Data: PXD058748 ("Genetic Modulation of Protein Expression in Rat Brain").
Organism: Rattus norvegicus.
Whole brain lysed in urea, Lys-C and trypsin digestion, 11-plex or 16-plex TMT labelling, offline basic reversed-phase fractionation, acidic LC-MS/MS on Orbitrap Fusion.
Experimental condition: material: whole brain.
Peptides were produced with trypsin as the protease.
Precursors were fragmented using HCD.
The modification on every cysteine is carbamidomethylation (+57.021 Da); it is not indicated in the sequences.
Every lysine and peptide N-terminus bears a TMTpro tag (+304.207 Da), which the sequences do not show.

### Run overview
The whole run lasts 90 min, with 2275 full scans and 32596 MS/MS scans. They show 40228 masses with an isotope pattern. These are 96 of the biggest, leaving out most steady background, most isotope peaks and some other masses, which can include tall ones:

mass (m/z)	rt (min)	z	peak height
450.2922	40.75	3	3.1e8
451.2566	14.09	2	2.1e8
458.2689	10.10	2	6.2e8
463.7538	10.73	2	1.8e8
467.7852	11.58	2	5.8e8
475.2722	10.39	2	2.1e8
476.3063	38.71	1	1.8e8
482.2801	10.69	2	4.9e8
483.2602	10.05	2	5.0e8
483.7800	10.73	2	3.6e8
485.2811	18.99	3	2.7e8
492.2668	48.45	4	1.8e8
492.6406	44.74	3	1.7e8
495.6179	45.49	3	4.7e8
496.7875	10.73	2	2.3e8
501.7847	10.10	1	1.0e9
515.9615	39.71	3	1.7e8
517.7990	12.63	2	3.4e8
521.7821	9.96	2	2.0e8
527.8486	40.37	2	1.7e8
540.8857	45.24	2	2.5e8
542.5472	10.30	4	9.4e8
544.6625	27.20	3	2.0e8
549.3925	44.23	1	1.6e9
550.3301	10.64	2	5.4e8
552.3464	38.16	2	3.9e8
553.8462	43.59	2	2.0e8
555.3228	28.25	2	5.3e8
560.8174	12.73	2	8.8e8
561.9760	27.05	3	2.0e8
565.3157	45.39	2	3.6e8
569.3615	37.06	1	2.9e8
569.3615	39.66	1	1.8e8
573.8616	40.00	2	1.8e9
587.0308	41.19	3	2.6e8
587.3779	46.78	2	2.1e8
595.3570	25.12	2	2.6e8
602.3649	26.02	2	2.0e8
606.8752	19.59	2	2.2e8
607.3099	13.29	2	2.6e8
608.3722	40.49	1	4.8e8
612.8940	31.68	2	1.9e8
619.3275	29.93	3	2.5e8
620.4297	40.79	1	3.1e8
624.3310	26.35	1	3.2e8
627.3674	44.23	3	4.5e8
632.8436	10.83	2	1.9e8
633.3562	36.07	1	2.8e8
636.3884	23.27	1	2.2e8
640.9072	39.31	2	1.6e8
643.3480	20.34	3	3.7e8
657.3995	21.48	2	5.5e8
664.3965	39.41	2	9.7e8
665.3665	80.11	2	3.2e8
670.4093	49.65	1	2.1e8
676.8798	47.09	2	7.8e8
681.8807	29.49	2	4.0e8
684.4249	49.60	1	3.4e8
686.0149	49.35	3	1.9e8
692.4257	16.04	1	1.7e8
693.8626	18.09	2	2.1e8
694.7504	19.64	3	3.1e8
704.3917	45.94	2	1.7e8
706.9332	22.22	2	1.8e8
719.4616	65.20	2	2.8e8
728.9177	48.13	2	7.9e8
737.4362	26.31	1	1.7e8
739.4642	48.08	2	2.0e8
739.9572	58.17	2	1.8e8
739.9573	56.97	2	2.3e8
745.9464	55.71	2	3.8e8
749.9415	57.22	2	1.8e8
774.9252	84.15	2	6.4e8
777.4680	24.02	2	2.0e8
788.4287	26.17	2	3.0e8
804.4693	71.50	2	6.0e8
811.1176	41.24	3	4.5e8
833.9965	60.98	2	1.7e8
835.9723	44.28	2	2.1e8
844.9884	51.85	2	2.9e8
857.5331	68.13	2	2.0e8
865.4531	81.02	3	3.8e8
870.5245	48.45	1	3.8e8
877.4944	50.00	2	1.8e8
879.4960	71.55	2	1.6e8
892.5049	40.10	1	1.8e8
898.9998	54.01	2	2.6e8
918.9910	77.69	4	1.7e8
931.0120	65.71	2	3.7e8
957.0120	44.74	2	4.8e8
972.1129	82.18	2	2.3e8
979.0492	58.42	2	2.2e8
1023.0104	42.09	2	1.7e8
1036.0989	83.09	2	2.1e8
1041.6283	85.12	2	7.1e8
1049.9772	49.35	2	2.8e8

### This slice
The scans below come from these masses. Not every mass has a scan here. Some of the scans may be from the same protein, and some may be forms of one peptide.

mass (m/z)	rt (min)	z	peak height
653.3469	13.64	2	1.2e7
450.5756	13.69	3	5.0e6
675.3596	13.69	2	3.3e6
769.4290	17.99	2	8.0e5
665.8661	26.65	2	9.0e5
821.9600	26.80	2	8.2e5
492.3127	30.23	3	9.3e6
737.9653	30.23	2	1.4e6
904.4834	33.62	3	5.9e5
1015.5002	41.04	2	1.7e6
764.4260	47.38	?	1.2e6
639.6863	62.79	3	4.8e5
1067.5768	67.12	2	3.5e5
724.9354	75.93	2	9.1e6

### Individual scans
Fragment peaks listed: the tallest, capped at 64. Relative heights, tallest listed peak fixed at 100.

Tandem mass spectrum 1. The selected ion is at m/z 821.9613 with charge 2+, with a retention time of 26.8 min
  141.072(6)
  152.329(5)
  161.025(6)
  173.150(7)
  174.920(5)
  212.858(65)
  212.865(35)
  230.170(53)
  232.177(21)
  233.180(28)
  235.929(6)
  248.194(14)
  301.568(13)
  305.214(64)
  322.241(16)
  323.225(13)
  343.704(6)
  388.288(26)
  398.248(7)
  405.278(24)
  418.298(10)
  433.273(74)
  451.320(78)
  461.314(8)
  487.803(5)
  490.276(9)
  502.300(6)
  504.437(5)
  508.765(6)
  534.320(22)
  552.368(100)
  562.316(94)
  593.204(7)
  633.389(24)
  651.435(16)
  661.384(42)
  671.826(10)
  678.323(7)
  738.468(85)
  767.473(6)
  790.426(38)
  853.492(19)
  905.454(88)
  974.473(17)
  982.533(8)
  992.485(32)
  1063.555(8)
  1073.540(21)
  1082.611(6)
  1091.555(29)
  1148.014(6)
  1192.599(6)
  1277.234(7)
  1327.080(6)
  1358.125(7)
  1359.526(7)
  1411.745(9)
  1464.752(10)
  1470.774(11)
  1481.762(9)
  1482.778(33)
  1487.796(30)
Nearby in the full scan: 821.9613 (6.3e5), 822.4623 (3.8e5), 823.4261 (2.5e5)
Peak annotations:
y_1 +K 451.320
y_2 +T 552.368
y_3 +V 651.435
y_4 +S 738.468
y_5 +D 853.492
y_6 +E 982.533
b_1 +Q 433.273
b_2 +E 562.316
b_3 +V 661.384
b_4 +E 790.426
b_5 +D 905.454
b_6 +S 992.485
b_7 +V 1091.555
b_8 +T 1192.599
b_6-H2O 974.473
b_7-H2O 1073.540
a_1 405.278
a_2 534.320
a_3 633.389
a_7 1063.555
tag ion 305.214
Potential peptides: {"QEVEDSVTK": "99%"}

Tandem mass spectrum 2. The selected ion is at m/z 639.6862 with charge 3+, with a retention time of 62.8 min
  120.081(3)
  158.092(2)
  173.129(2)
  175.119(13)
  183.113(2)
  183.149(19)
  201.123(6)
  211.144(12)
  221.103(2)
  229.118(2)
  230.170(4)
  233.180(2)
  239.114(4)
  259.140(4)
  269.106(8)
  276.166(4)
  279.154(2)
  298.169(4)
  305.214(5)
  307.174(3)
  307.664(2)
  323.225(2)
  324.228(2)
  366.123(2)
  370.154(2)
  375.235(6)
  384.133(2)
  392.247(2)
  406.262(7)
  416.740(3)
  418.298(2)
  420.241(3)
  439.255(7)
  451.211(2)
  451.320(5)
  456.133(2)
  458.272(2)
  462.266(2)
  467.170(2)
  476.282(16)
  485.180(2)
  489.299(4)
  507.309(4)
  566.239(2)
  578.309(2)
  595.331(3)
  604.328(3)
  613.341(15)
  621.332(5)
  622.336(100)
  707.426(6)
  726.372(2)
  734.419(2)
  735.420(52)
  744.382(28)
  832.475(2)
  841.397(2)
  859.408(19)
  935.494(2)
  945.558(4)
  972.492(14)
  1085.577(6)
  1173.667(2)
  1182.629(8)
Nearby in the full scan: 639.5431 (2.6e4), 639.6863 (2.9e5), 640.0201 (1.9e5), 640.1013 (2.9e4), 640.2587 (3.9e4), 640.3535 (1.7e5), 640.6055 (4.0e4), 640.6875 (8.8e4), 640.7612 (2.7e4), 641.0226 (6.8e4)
Peak annotations:
y_1 +R 175.119
y_2 +T 276.166
y_3 +V 375.235
y_4 +T 476.282
y_5 +H 613.341
y_5^2 307.174
y_6 +M 744.382
y_7 +D 859.408
y_8 +L 972.492
y_9 +L 1085.577
y_10 +P 1182.629
b_1 +T 406.262
b_2 +T 507.309
b_3 +D 622.336
b_4 +L 735.420
b_5 +P 832.475
b_6 +L 945.558
b_8 +LD 1173.667
y_1-NH3 158.092
y_2-NH3 259.140
y_4-H2O 458.272
y_5-H2O 595.331
y_5-H2O^2 298.169
y_6-H2O 726.372
y_7-H2O 841.397
b_2-H2O 489.299
b_3-H2O 604.328
a_4 707.426
internal TV-CO 173.129
internal TV-H2O 183.113
internal LP-CO 183.149
internal TV 201.123
internal LP 211.144
internal HT-H2O 221.103
internal DL 229.118
internal HT 239.114
internal MH 269.106
internal LPL 324.228
internal MHT 370.154
internal DMH 384.133
internal DLPL 439.255
internal DMHT 485.180
tag ion 305.214
Potential peptides: {"TTDLPLLDMHTVTR": "99%"}

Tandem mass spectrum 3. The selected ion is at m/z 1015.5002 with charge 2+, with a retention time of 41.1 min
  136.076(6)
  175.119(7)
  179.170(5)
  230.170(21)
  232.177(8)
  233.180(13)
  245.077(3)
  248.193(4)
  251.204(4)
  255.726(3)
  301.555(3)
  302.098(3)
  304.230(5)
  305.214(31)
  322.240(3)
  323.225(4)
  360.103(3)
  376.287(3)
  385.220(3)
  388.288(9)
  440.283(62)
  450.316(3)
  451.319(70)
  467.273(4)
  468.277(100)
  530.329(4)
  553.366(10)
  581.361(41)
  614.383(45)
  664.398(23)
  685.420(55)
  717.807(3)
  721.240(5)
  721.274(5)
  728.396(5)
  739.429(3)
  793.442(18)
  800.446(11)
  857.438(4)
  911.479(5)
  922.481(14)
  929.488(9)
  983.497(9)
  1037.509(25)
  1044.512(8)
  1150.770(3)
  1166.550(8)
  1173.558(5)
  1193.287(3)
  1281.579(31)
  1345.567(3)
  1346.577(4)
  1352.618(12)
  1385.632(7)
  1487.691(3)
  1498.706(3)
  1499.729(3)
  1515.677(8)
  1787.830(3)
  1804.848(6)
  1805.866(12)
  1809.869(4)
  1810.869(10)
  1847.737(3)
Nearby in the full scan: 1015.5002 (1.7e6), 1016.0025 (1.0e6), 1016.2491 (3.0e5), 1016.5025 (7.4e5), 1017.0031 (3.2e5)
Peak annotations:
y_1 +K 451.319
y_2 +Y 614.383
y_3 +A 685.420
y_4 +D 800.446
y_5 +E 929.488
y_6 +D 1044.512
y_7 +E 1173.558
b_1 +Y 468.277
b_2 +L 581.361
b_3 +M[+15.9949] 728.396
b_4 +E 857.438
b_8 1345.567
y_5-H2O 911.479
y_9-CH4SO 1385.632
b_3-CH4SO 664.398
b_4-CH4SO 793.442
b_5-CH4SO 922.481
b_6-CH4SO 1037.509
b_7-CH4SO 1166.550
b_8-CH4SO 1281.579
b_9-CH4SO 1352.618
b_10-CH4SO 1515.677
a_1 440.283
a_2 553.366
prec-CH4SO^2 983.497
internal ED 245.077
internal DED 360.103
imm Y 136.076
tag ion 305.214
b_8 isotope 1346.577
Potential peptides: {"YLM[+15.9949]EEDEDAYK": "99%"}

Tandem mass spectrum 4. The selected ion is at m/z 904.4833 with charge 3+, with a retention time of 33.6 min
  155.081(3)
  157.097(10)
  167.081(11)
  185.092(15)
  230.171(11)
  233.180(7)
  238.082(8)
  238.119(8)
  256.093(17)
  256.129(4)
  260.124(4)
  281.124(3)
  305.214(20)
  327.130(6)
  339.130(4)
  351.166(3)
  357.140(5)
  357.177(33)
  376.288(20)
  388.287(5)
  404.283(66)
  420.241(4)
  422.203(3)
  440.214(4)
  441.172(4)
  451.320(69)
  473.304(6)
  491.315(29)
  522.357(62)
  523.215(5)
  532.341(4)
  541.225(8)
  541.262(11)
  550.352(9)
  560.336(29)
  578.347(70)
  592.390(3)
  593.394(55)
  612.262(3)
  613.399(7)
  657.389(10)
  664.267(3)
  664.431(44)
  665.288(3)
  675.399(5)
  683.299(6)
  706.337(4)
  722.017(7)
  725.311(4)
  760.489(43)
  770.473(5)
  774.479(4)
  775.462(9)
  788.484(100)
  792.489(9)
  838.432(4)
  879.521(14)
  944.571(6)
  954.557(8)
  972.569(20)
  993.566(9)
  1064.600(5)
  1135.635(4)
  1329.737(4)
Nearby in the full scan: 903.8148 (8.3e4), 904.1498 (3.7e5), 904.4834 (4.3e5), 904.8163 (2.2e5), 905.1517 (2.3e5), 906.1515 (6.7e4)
Peak annotations:
y_1 +K 451.320
y_2 +A 522.357
y_3 +A 593.394
y_4 +A 664.431
y_5 +Q 792.489
y_6 +S 879.521
y_7 +N 993.566
y_8 +A 1064.600
y_9 +A 1135.635
b_1 +V 404.283
b_2 +S 491.315
b_3 +S 578.347
b_4 +P 675.399
b_5 +L 788.484
b_7 +PS 972.569
y_5-NH3 775.462
b_2-H2O 473.304
b_3-H2O 560.336
b_4-H2O 657.389
b_5-H2O 770.473
b_7-H2O 954.557
a_1 376.288
a_3 550.352
a_5 760.489
a_7 944.571
internal SP-CO 157.097
internal SP-H2O 167.081
internal SP 185.092
internal PSA-H2O 238.119
internal PSA 256.129
internal PSPSA 440.214
tag ion 305.214
Potential peptides: {"VSSPLPSPSAM[+15.9949]SDAANSQAAAK": "90%"}

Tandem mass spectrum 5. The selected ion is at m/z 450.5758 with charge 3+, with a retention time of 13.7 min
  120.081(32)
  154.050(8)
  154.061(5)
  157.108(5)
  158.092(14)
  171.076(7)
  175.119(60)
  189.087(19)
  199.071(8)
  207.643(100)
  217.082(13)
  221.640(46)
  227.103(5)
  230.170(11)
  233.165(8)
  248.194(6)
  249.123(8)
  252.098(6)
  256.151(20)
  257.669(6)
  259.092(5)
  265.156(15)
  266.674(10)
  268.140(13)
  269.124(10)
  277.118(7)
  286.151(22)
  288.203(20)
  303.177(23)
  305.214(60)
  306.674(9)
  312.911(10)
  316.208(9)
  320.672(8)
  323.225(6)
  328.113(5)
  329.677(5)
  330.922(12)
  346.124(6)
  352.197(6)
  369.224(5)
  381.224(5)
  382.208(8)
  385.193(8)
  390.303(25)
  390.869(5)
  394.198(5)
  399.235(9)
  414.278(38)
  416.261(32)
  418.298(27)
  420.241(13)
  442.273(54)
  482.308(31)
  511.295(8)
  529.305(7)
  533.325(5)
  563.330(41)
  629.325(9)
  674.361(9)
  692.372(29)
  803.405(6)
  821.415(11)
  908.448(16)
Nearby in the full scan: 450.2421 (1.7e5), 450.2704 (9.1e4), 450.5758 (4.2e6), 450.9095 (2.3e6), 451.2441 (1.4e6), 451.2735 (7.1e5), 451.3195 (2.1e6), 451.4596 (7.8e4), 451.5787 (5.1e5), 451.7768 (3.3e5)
Peak annotations:
y_1 +R 175.119
y_2 +Q 303.177
y_3 +L 416.261
y_4 +F 563.330
y_5 +E 692.372
y_6 +E 821.415
y_7 +S 908.448
b_1 +H 442.273
b_1^2 221.640
b_2 +S 529.305
b_2^2 265.156
b_3^2 +E 329.677
b_4^2 +E 394.198
y_1-H2O 157.108
y_1-NH3 158.092
y_2-NH3 286.151
y_3-NH3 399.235
y_5-H2O 674.361
y_6-H2O 803.405
b_2-H2O 511.295
b_2-H2O^2 256.151
b_3-H2O^2 320.672
b_4-H2O^2 385.193
a_1 414.278
internal SE-CO 189.087
internal SE-H2O 199.071
internal SE 217.082
internal EF-CO 249.123
internal EE 259.092
internal EF 277.118
internal SEE-H2O 328.113
internal SEE 346.124
imm F 120.081
tag ion 305.214
Potential peptides: {"HSEEFLQR": "99%"}

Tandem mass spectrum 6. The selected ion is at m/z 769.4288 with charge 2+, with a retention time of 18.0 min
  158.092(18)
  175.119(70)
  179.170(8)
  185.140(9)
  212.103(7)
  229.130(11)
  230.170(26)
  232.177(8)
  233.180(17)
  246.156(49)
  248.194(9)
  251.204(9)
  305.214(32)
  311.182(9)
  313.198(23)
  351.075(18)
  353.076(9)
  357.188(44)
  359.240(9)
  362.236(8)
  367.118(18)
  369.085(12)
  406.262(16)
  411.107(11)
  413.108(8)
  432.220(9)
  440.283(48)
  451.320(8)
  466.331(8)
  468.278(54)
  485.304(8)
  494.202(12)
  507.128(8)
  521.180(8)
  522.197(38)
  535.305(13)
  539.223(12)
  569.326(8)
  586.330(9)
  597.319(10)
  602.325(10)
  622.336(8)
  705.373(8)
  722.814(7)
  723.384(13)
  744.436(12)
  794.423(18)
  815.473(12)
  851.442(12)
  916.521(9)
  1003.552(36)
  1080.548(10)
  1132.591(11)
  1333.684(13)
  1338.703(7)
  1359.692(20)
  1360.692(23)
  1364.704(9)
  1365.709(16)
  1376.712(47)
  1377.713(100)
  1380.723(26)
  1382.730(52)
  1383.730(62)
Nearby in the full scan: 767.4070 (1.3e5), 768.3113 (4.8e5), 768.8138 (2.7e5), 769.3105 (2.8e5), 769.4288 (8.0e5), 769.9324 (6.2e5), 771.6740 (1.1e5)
Peak annotations:
y_1 +R 175.119
y_2 +A 246.156
y_3 +I 359.240
y_7 744.436
y_8 +A 815.473
y_9 +T 916.521
y_10 +S 1003.552
y_11 +E 1132.591
b_1 +T 406.262
b_2 +E 535.305
b_3 +S 622.336
b_4 +T 723.384
b_5 +A 794.423
b_6 +G 851.442
b_8 +TQ 1080.548
y_1-NH3 158.092
y_2-NH3 229.130
b_4-H2O 705.373
tag ion 305.214
Potential peptides: {"TESTAGTQVIAR": "99%"}

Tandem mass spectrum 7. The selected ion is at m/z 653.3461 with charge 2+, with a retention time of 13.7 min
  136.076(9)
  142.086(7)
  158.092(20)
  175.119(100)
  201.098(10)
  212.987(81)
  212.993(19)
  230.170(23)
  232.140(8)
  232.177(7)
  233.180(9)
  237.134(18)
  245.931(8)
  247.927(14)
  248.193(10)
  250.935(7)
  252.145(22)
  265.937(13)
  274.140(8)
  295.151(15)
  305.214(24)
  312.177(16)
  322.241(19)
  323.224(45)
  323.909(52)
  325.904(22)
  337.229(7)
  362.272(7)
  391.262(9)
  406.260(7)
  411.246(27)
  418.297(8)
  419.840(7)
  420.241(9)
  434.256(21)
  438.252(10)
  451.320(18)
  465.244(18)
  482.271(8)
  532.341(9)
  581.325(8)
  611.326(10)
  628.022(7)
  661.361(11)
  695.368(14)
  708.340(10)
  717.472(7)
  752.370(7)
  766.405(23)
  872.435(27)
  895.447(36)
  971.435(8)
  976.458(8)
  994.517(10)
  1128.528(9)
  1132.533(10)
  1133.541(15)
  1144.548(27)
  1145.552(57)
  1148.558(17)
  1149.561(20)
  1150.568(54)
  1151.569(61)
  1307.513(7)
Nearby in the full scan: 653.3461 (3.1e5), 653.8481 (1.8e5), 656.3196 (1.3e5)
Peak annotations:
y_1 +R 175.119
y_2 +H 312.177
y_3 +V 411.246
y_5 +AE 611.326
y_7 +FN 872.435
b_1 +E 434.256
b_2 +F 581.325
b_3 +N 695.368
b_4 +A 766.405
b_5 +E 895.447
b_6 +V 994.517
y_1-NH3 158.092
y_2-NH3 295.151
y_6-NH3 708.340
a_1 406.260
tag ion 305.214
Potential peptides: {"EFNAEVHR": "99%"}

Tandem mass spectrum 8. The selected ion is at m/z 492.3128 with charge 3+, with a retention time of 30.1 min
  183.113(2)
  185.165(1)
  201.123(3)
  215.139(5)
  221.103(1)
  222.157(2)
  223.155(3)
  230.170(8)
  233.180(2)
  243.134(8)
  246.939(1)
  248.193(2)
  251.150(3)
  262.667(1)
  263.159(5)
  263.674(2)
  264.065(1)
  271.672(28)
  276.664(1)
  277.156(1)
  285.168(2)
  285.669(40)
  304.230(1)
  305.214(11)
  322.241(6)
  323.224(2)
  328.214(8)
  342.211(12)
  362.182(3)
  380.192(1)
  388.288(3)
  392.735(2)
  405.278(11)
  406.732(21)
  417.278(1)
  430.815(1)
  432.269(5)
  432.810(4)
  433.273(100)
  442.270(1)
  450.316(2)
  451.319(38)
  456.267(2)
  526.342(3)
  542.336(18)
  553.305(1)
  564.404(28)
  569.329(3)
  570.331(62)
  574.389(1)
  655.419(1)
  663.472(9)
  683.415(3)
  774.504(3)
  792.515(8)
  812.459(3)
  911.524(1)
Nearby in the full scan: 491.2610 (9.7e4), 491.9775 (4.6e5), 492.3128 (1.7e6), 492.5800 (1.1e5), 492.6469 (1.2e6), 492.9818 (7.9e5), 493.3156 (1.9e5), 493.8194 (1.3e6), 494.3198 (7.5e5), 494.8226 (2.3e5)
Peak annotations:
y_1 +K 451.319
y_2 +L 564.404
y_3 +V 663.472
y_4 +E 792.515
b_1 +Q 433.273
b_2 +H 570.331
b_2^2 285.669
b_3 +I 683.415
b_3^2 342.211
b_4 +E 812.459
b_4^2 406.732
b_5 +V 911.524
b_5^2 456.267
y_4-H2O 774.504
b_2-NH3 553.305
b_2-H2O^2 276.664
b_2-NH3^2 277.156
a_1 405.278
a_2 542.336
a_3 655.419
internal IE-CO 215.139
internal HI-CO 223.155
internal IE 243.134
internal HI 251.150
internal HIE-H2O 362.182
internal HIE 380.192
tag ion 305.214
Potential peptides: {"QHIEVLK": "99%"}

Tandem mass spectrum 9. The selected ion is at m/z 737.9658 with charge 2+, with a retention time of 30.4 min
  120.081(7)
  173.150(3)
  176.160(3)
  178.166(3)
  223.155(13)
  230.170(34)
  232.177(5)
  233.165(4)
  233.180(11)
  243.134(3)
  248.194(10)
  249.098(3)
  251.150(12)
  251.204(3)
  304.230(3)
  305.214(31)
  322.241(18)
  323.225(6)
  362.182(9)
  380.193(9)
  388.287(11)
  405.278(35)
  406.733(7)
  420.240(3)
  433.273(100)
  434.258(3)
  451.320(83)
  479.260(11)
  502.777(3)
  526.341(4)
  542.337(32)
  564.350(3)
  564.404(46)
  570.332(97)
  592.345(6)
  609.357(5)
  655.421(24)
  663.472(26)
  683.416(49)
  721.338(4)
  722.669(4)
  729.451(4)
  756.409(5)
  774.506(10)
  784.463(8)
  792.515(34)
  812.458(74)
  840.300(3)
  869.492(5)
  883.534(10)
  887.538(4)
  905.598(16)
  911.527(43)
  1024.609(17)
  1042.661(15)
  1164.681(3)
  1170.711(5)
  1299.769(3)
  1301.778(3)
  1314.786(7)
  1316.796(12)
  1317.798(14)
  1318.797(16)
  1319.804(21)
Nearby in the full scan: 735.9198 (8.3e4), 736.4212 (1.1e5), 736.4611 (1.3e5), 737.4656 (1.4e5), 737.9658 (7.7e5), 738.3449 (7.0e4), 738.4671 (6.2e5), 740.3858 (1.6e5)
The same neutral mass as scan 8, in a different charge state and at about the same time. Recurring here: that scan's b_3, b_4, b_4^2, b_5, y_1, y_2, y_3 and y_4.
Peak annotations:
y_1 +K 451.320
y_2 +L 564.404
y_3 +V 663.472
y_4 +E 792.515
y_5 +I 905.598
y_6 +H 1042.661
b_1 +Q 433.273
b_2 +H 570.332
b_3 +I 683.416
b_4 +E 812.458
b_4^2 406.733
b_5 +V 911.527
b_6 +L 1024.609
y_4-H2O 774.506
a_1 405.278
a_2 542.337
a_3 655.421
a_4 784.463
a_5 883.534
prec-NH3^2 729.451
internal HI-CO 223.155
internal IE 243.134
internal HI 251.150
internal HIE-H2O 362.182
internal HIE 380.193
internal HIEV 479.260
tag ion 305.214
Potential peptides: {"QHIEVLK": "99%"}

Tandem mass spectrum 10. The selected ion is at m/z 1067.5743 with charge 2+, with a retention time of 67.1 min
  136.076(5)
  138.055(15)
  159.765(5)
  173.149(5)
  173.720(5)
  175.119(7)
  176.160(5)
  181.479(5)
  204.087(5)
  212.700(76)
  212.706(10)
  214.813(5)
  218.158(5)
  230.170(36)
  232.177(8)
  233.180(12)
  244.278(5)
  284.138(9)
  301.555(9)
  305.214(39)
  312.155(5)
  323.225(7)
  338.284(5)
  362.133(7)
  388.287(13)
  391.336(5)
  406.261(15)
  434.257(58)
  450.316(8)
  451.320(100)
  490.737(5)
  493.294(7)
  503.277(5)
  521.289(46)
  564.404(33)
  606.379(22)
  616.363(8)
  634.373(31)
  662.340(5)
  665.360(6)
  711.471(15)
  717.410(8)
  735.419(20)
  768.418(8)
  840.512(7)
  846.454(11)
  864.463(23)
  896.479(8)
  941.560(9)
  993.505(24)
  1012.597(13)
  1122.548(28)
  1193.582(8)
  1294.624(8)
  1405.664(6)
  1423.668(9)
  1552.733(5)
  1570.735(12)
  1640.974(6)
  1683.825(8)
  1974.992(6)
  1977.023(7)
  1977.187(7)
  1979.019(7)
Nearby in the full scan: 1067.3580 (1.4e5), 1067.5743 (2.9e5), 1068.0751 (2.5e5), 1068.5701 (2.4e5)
Peak annotations:
y_1 +K 451.320
y_2 +L 564.404
y_3 +F 711.471
y_4 +E 840.512
y_5 +T 941.560
y_6 +A 1012.597
b_1 +E 434.257
b_2 +S 521.289
b_3 +L 634.373
b_4 +T 735.419
b_5 +E 864.463
b_6 +E 993.505
b_7 +E 1122.548
b_8 +A 1193.582
b_9 +T 1294.624
b_10 +E 1423.668
b_11 +F 1570.735
b_12 +L 1683.825
b_2-H2O 503.277
b_3-H2O 616.363
b_4-H2O 717.410
b_5-H2O 846.454
b_10-H2O 1405.664
b_11-H2O 1552.733
a_1 406.261
a_2 493.294
a_3 606.379
tag ion 305.214
Potential peptides: {"ESLTEEEATEFLK": "99%"}

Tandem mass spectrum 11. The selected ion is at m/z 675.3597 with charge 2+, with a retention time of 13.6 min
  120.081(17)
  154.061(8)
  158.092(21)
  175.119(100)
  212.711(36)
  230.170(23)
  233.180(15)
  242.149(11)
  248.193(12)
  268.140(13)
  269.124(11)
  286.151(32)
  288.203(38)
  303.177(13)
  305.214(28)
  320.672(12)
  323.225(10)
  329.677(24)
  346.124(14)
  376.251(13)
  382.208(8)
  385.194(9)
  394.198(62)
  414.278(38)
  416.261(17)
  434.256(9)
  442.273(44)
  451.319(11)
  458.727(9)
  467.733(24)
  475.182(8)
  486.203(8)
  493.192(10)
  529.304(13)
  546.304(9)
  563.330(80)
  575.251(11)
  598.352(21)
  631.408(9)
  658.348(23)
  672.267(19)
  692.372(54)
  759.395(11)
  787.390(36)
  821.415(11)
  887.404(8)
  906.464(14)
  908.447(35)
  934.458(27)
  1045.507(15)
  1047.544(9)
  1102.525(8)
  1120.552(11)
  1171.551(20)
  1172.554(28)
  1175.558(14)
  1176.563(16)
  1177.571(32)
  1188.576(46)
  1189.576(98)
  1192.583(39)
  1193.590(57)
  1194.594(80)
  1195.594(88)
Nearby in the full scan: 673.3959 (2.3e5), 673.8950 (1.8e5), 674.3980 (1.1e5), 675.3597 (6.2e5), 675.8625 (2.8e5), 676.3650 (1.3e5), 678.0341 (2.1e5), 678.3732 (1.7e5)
The same neutral mass as scan 5, in a different charge state and at about the same time. Recurring here: scan 5's b_4^2, y_1, y_2, y_3, y_4, y_5, y_6 and y_7.
Peak annotations:
y_1 +R 175.119
y_2 +Q 303.177
y_3 +L 416.261
y_4 +F 563.330
y_5 +E 692.372
y_6 +E 821.415
y_7 +S 908.447
b_1 +H 442.273
b_2 +S 529.304
b_3 +E 658.348
b_4 +E 787.390
b_4^2 394.198
b_5 +F 934.458
b_5^2 467.733
b_6 +L 1047.544
y_1-NH3 158.092
y_2-NH3 286.151
y_4-NH3 546.304
b_4-H2O^2 385.194
b_5-H2O^2 458.727
a_1 414.278
a_4 759.395
a_5 906.464
internal LQ 242.149
internal SEE 346.124
internal SEEF 493.192
imm F 120.081
tag ion 305.214
Potential peptides: {"HSEEFLQR": "99%"}

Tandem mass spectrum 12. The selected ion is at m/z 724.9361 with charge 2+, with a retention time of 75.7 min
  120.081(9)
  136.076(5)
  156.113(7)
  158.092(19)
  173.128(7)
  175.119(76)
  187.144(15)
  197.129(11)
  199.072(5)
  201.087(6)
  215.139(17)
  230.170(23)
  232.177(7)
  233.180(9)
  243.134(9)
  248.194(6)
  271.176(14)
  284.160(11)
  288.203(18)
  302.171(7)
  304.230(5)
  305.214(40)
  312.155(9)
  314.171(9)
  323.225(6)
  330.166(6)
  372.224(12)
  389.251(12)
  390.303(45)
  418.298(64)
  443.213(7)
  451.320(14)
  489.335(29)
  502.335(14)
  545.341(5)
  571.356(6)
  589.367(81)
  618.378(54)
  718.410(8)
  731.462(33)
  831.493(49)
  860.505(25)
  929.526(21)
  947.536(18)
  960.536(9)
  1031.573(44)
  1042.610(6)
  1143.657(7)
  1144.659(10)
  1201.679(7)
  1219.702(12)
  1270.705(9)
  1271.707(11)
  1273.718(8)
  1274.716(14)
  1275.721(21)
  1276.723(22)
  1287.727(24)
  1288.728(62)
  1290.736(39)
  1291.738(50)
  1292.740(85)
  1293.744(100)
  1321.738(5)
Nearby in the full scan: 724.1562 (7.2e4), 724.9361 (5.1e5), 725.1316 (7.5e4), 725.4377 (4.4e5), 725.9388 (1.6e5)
Peak annotations:
y_1 +R 175.119
y_2 +L 288.203
y_3 +T 389.251
y_4 +L 502.335
y_5 +S 589.367
y_6 +E 718.410
y_7 +L 831.493
y_8 +E 960.536
y_9 +A 1031.573
b_1 +I 418.298
b_2 +A 489.335
b_3 +E 618.378
b_4 +L 731.462
b_5 +E 860.505
b_6 +S 947.536
y_1-NH3 158.092
y_2-NH3 271.176
y_3-NH3 372.224
y_5-H2O 571.356
b_6-H2O 929.526
b_7-H2O 1042.610
b_8-H2O 1143.657
a_1 390.303
internal LT-CO 187.144
internal LT-H2O 197.129
internal AE 201.087
internal LT 215.139
internal EL 243.134
internal SLT-H2O 284.160
internal SLT 302.171
internal LES-H2O 312.155
internal AEL 314.171
internal LES 330.166
internal AELE 443.213
tag ion 305.214
b_8-H2O isotope 1144.659
Potential peptides: {"IAELESLTLR": "99%"}

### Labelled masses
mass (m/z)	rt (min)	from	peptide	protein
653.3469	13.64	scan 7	EFNAEVHR	Rpl5
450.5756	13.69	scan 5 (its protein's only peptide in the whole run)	HSEEFLQR	Timm29 (rests on one peptide)
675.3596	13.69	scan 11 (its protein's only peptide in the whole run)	HSEEFLQR	Timm29 (rests on one peptide)
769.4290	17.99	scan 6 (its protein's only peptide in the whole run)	TESTAGTQVIAR	Znf385d (rests on one peptide)
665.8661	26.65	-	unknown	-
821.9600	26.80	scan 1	QEVEDSVTK	Gcc2
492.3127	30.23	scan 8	QHIEVLK	Erc2 (or a close relative)
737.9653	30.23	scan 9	QHIEVLK	Erc2 (or a close relative)
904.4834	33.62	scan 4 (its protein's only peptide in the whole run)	VSSPLPSPSAM[+15.9949]SDAANSQAAAK	Gatad2b (rests on one peptide)
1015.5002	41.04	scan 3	YLM[+15.9949]EEDEDAYK	Rpl5
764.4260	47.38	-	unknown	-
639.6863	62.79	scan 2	TTDLPLLDMHTVTR	Gcc2
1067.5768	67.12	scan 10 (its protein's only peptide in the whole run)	ESLTEEEATEFLK	Dapk1 (rests on one peptide)
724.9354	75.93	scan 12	IAELESLTLR	Erc2

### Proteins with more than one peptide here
- Scans 1 and 2: 2 peptides of GRIP and coiled-coil domain-containing protein 2 (Gcc2, D3ZZL9). These scans cover residues 103-111 and 1490-1503 of its 1679 residues.
- Scans 3 and 7: 2 peptides of Large ribosomal subunit protein uL18 (Rpl5, P09895). These scans cover residues 189-196 and 210-220 of its 297 residues.
- Scans 8, 9 and 12: 2 peptides of ERC protein 2 (Erc2, Q8K3M6). These scans cover residues 469-475 and 747-756 of its 957 residues. 1 of the peptides could also come from a close relative.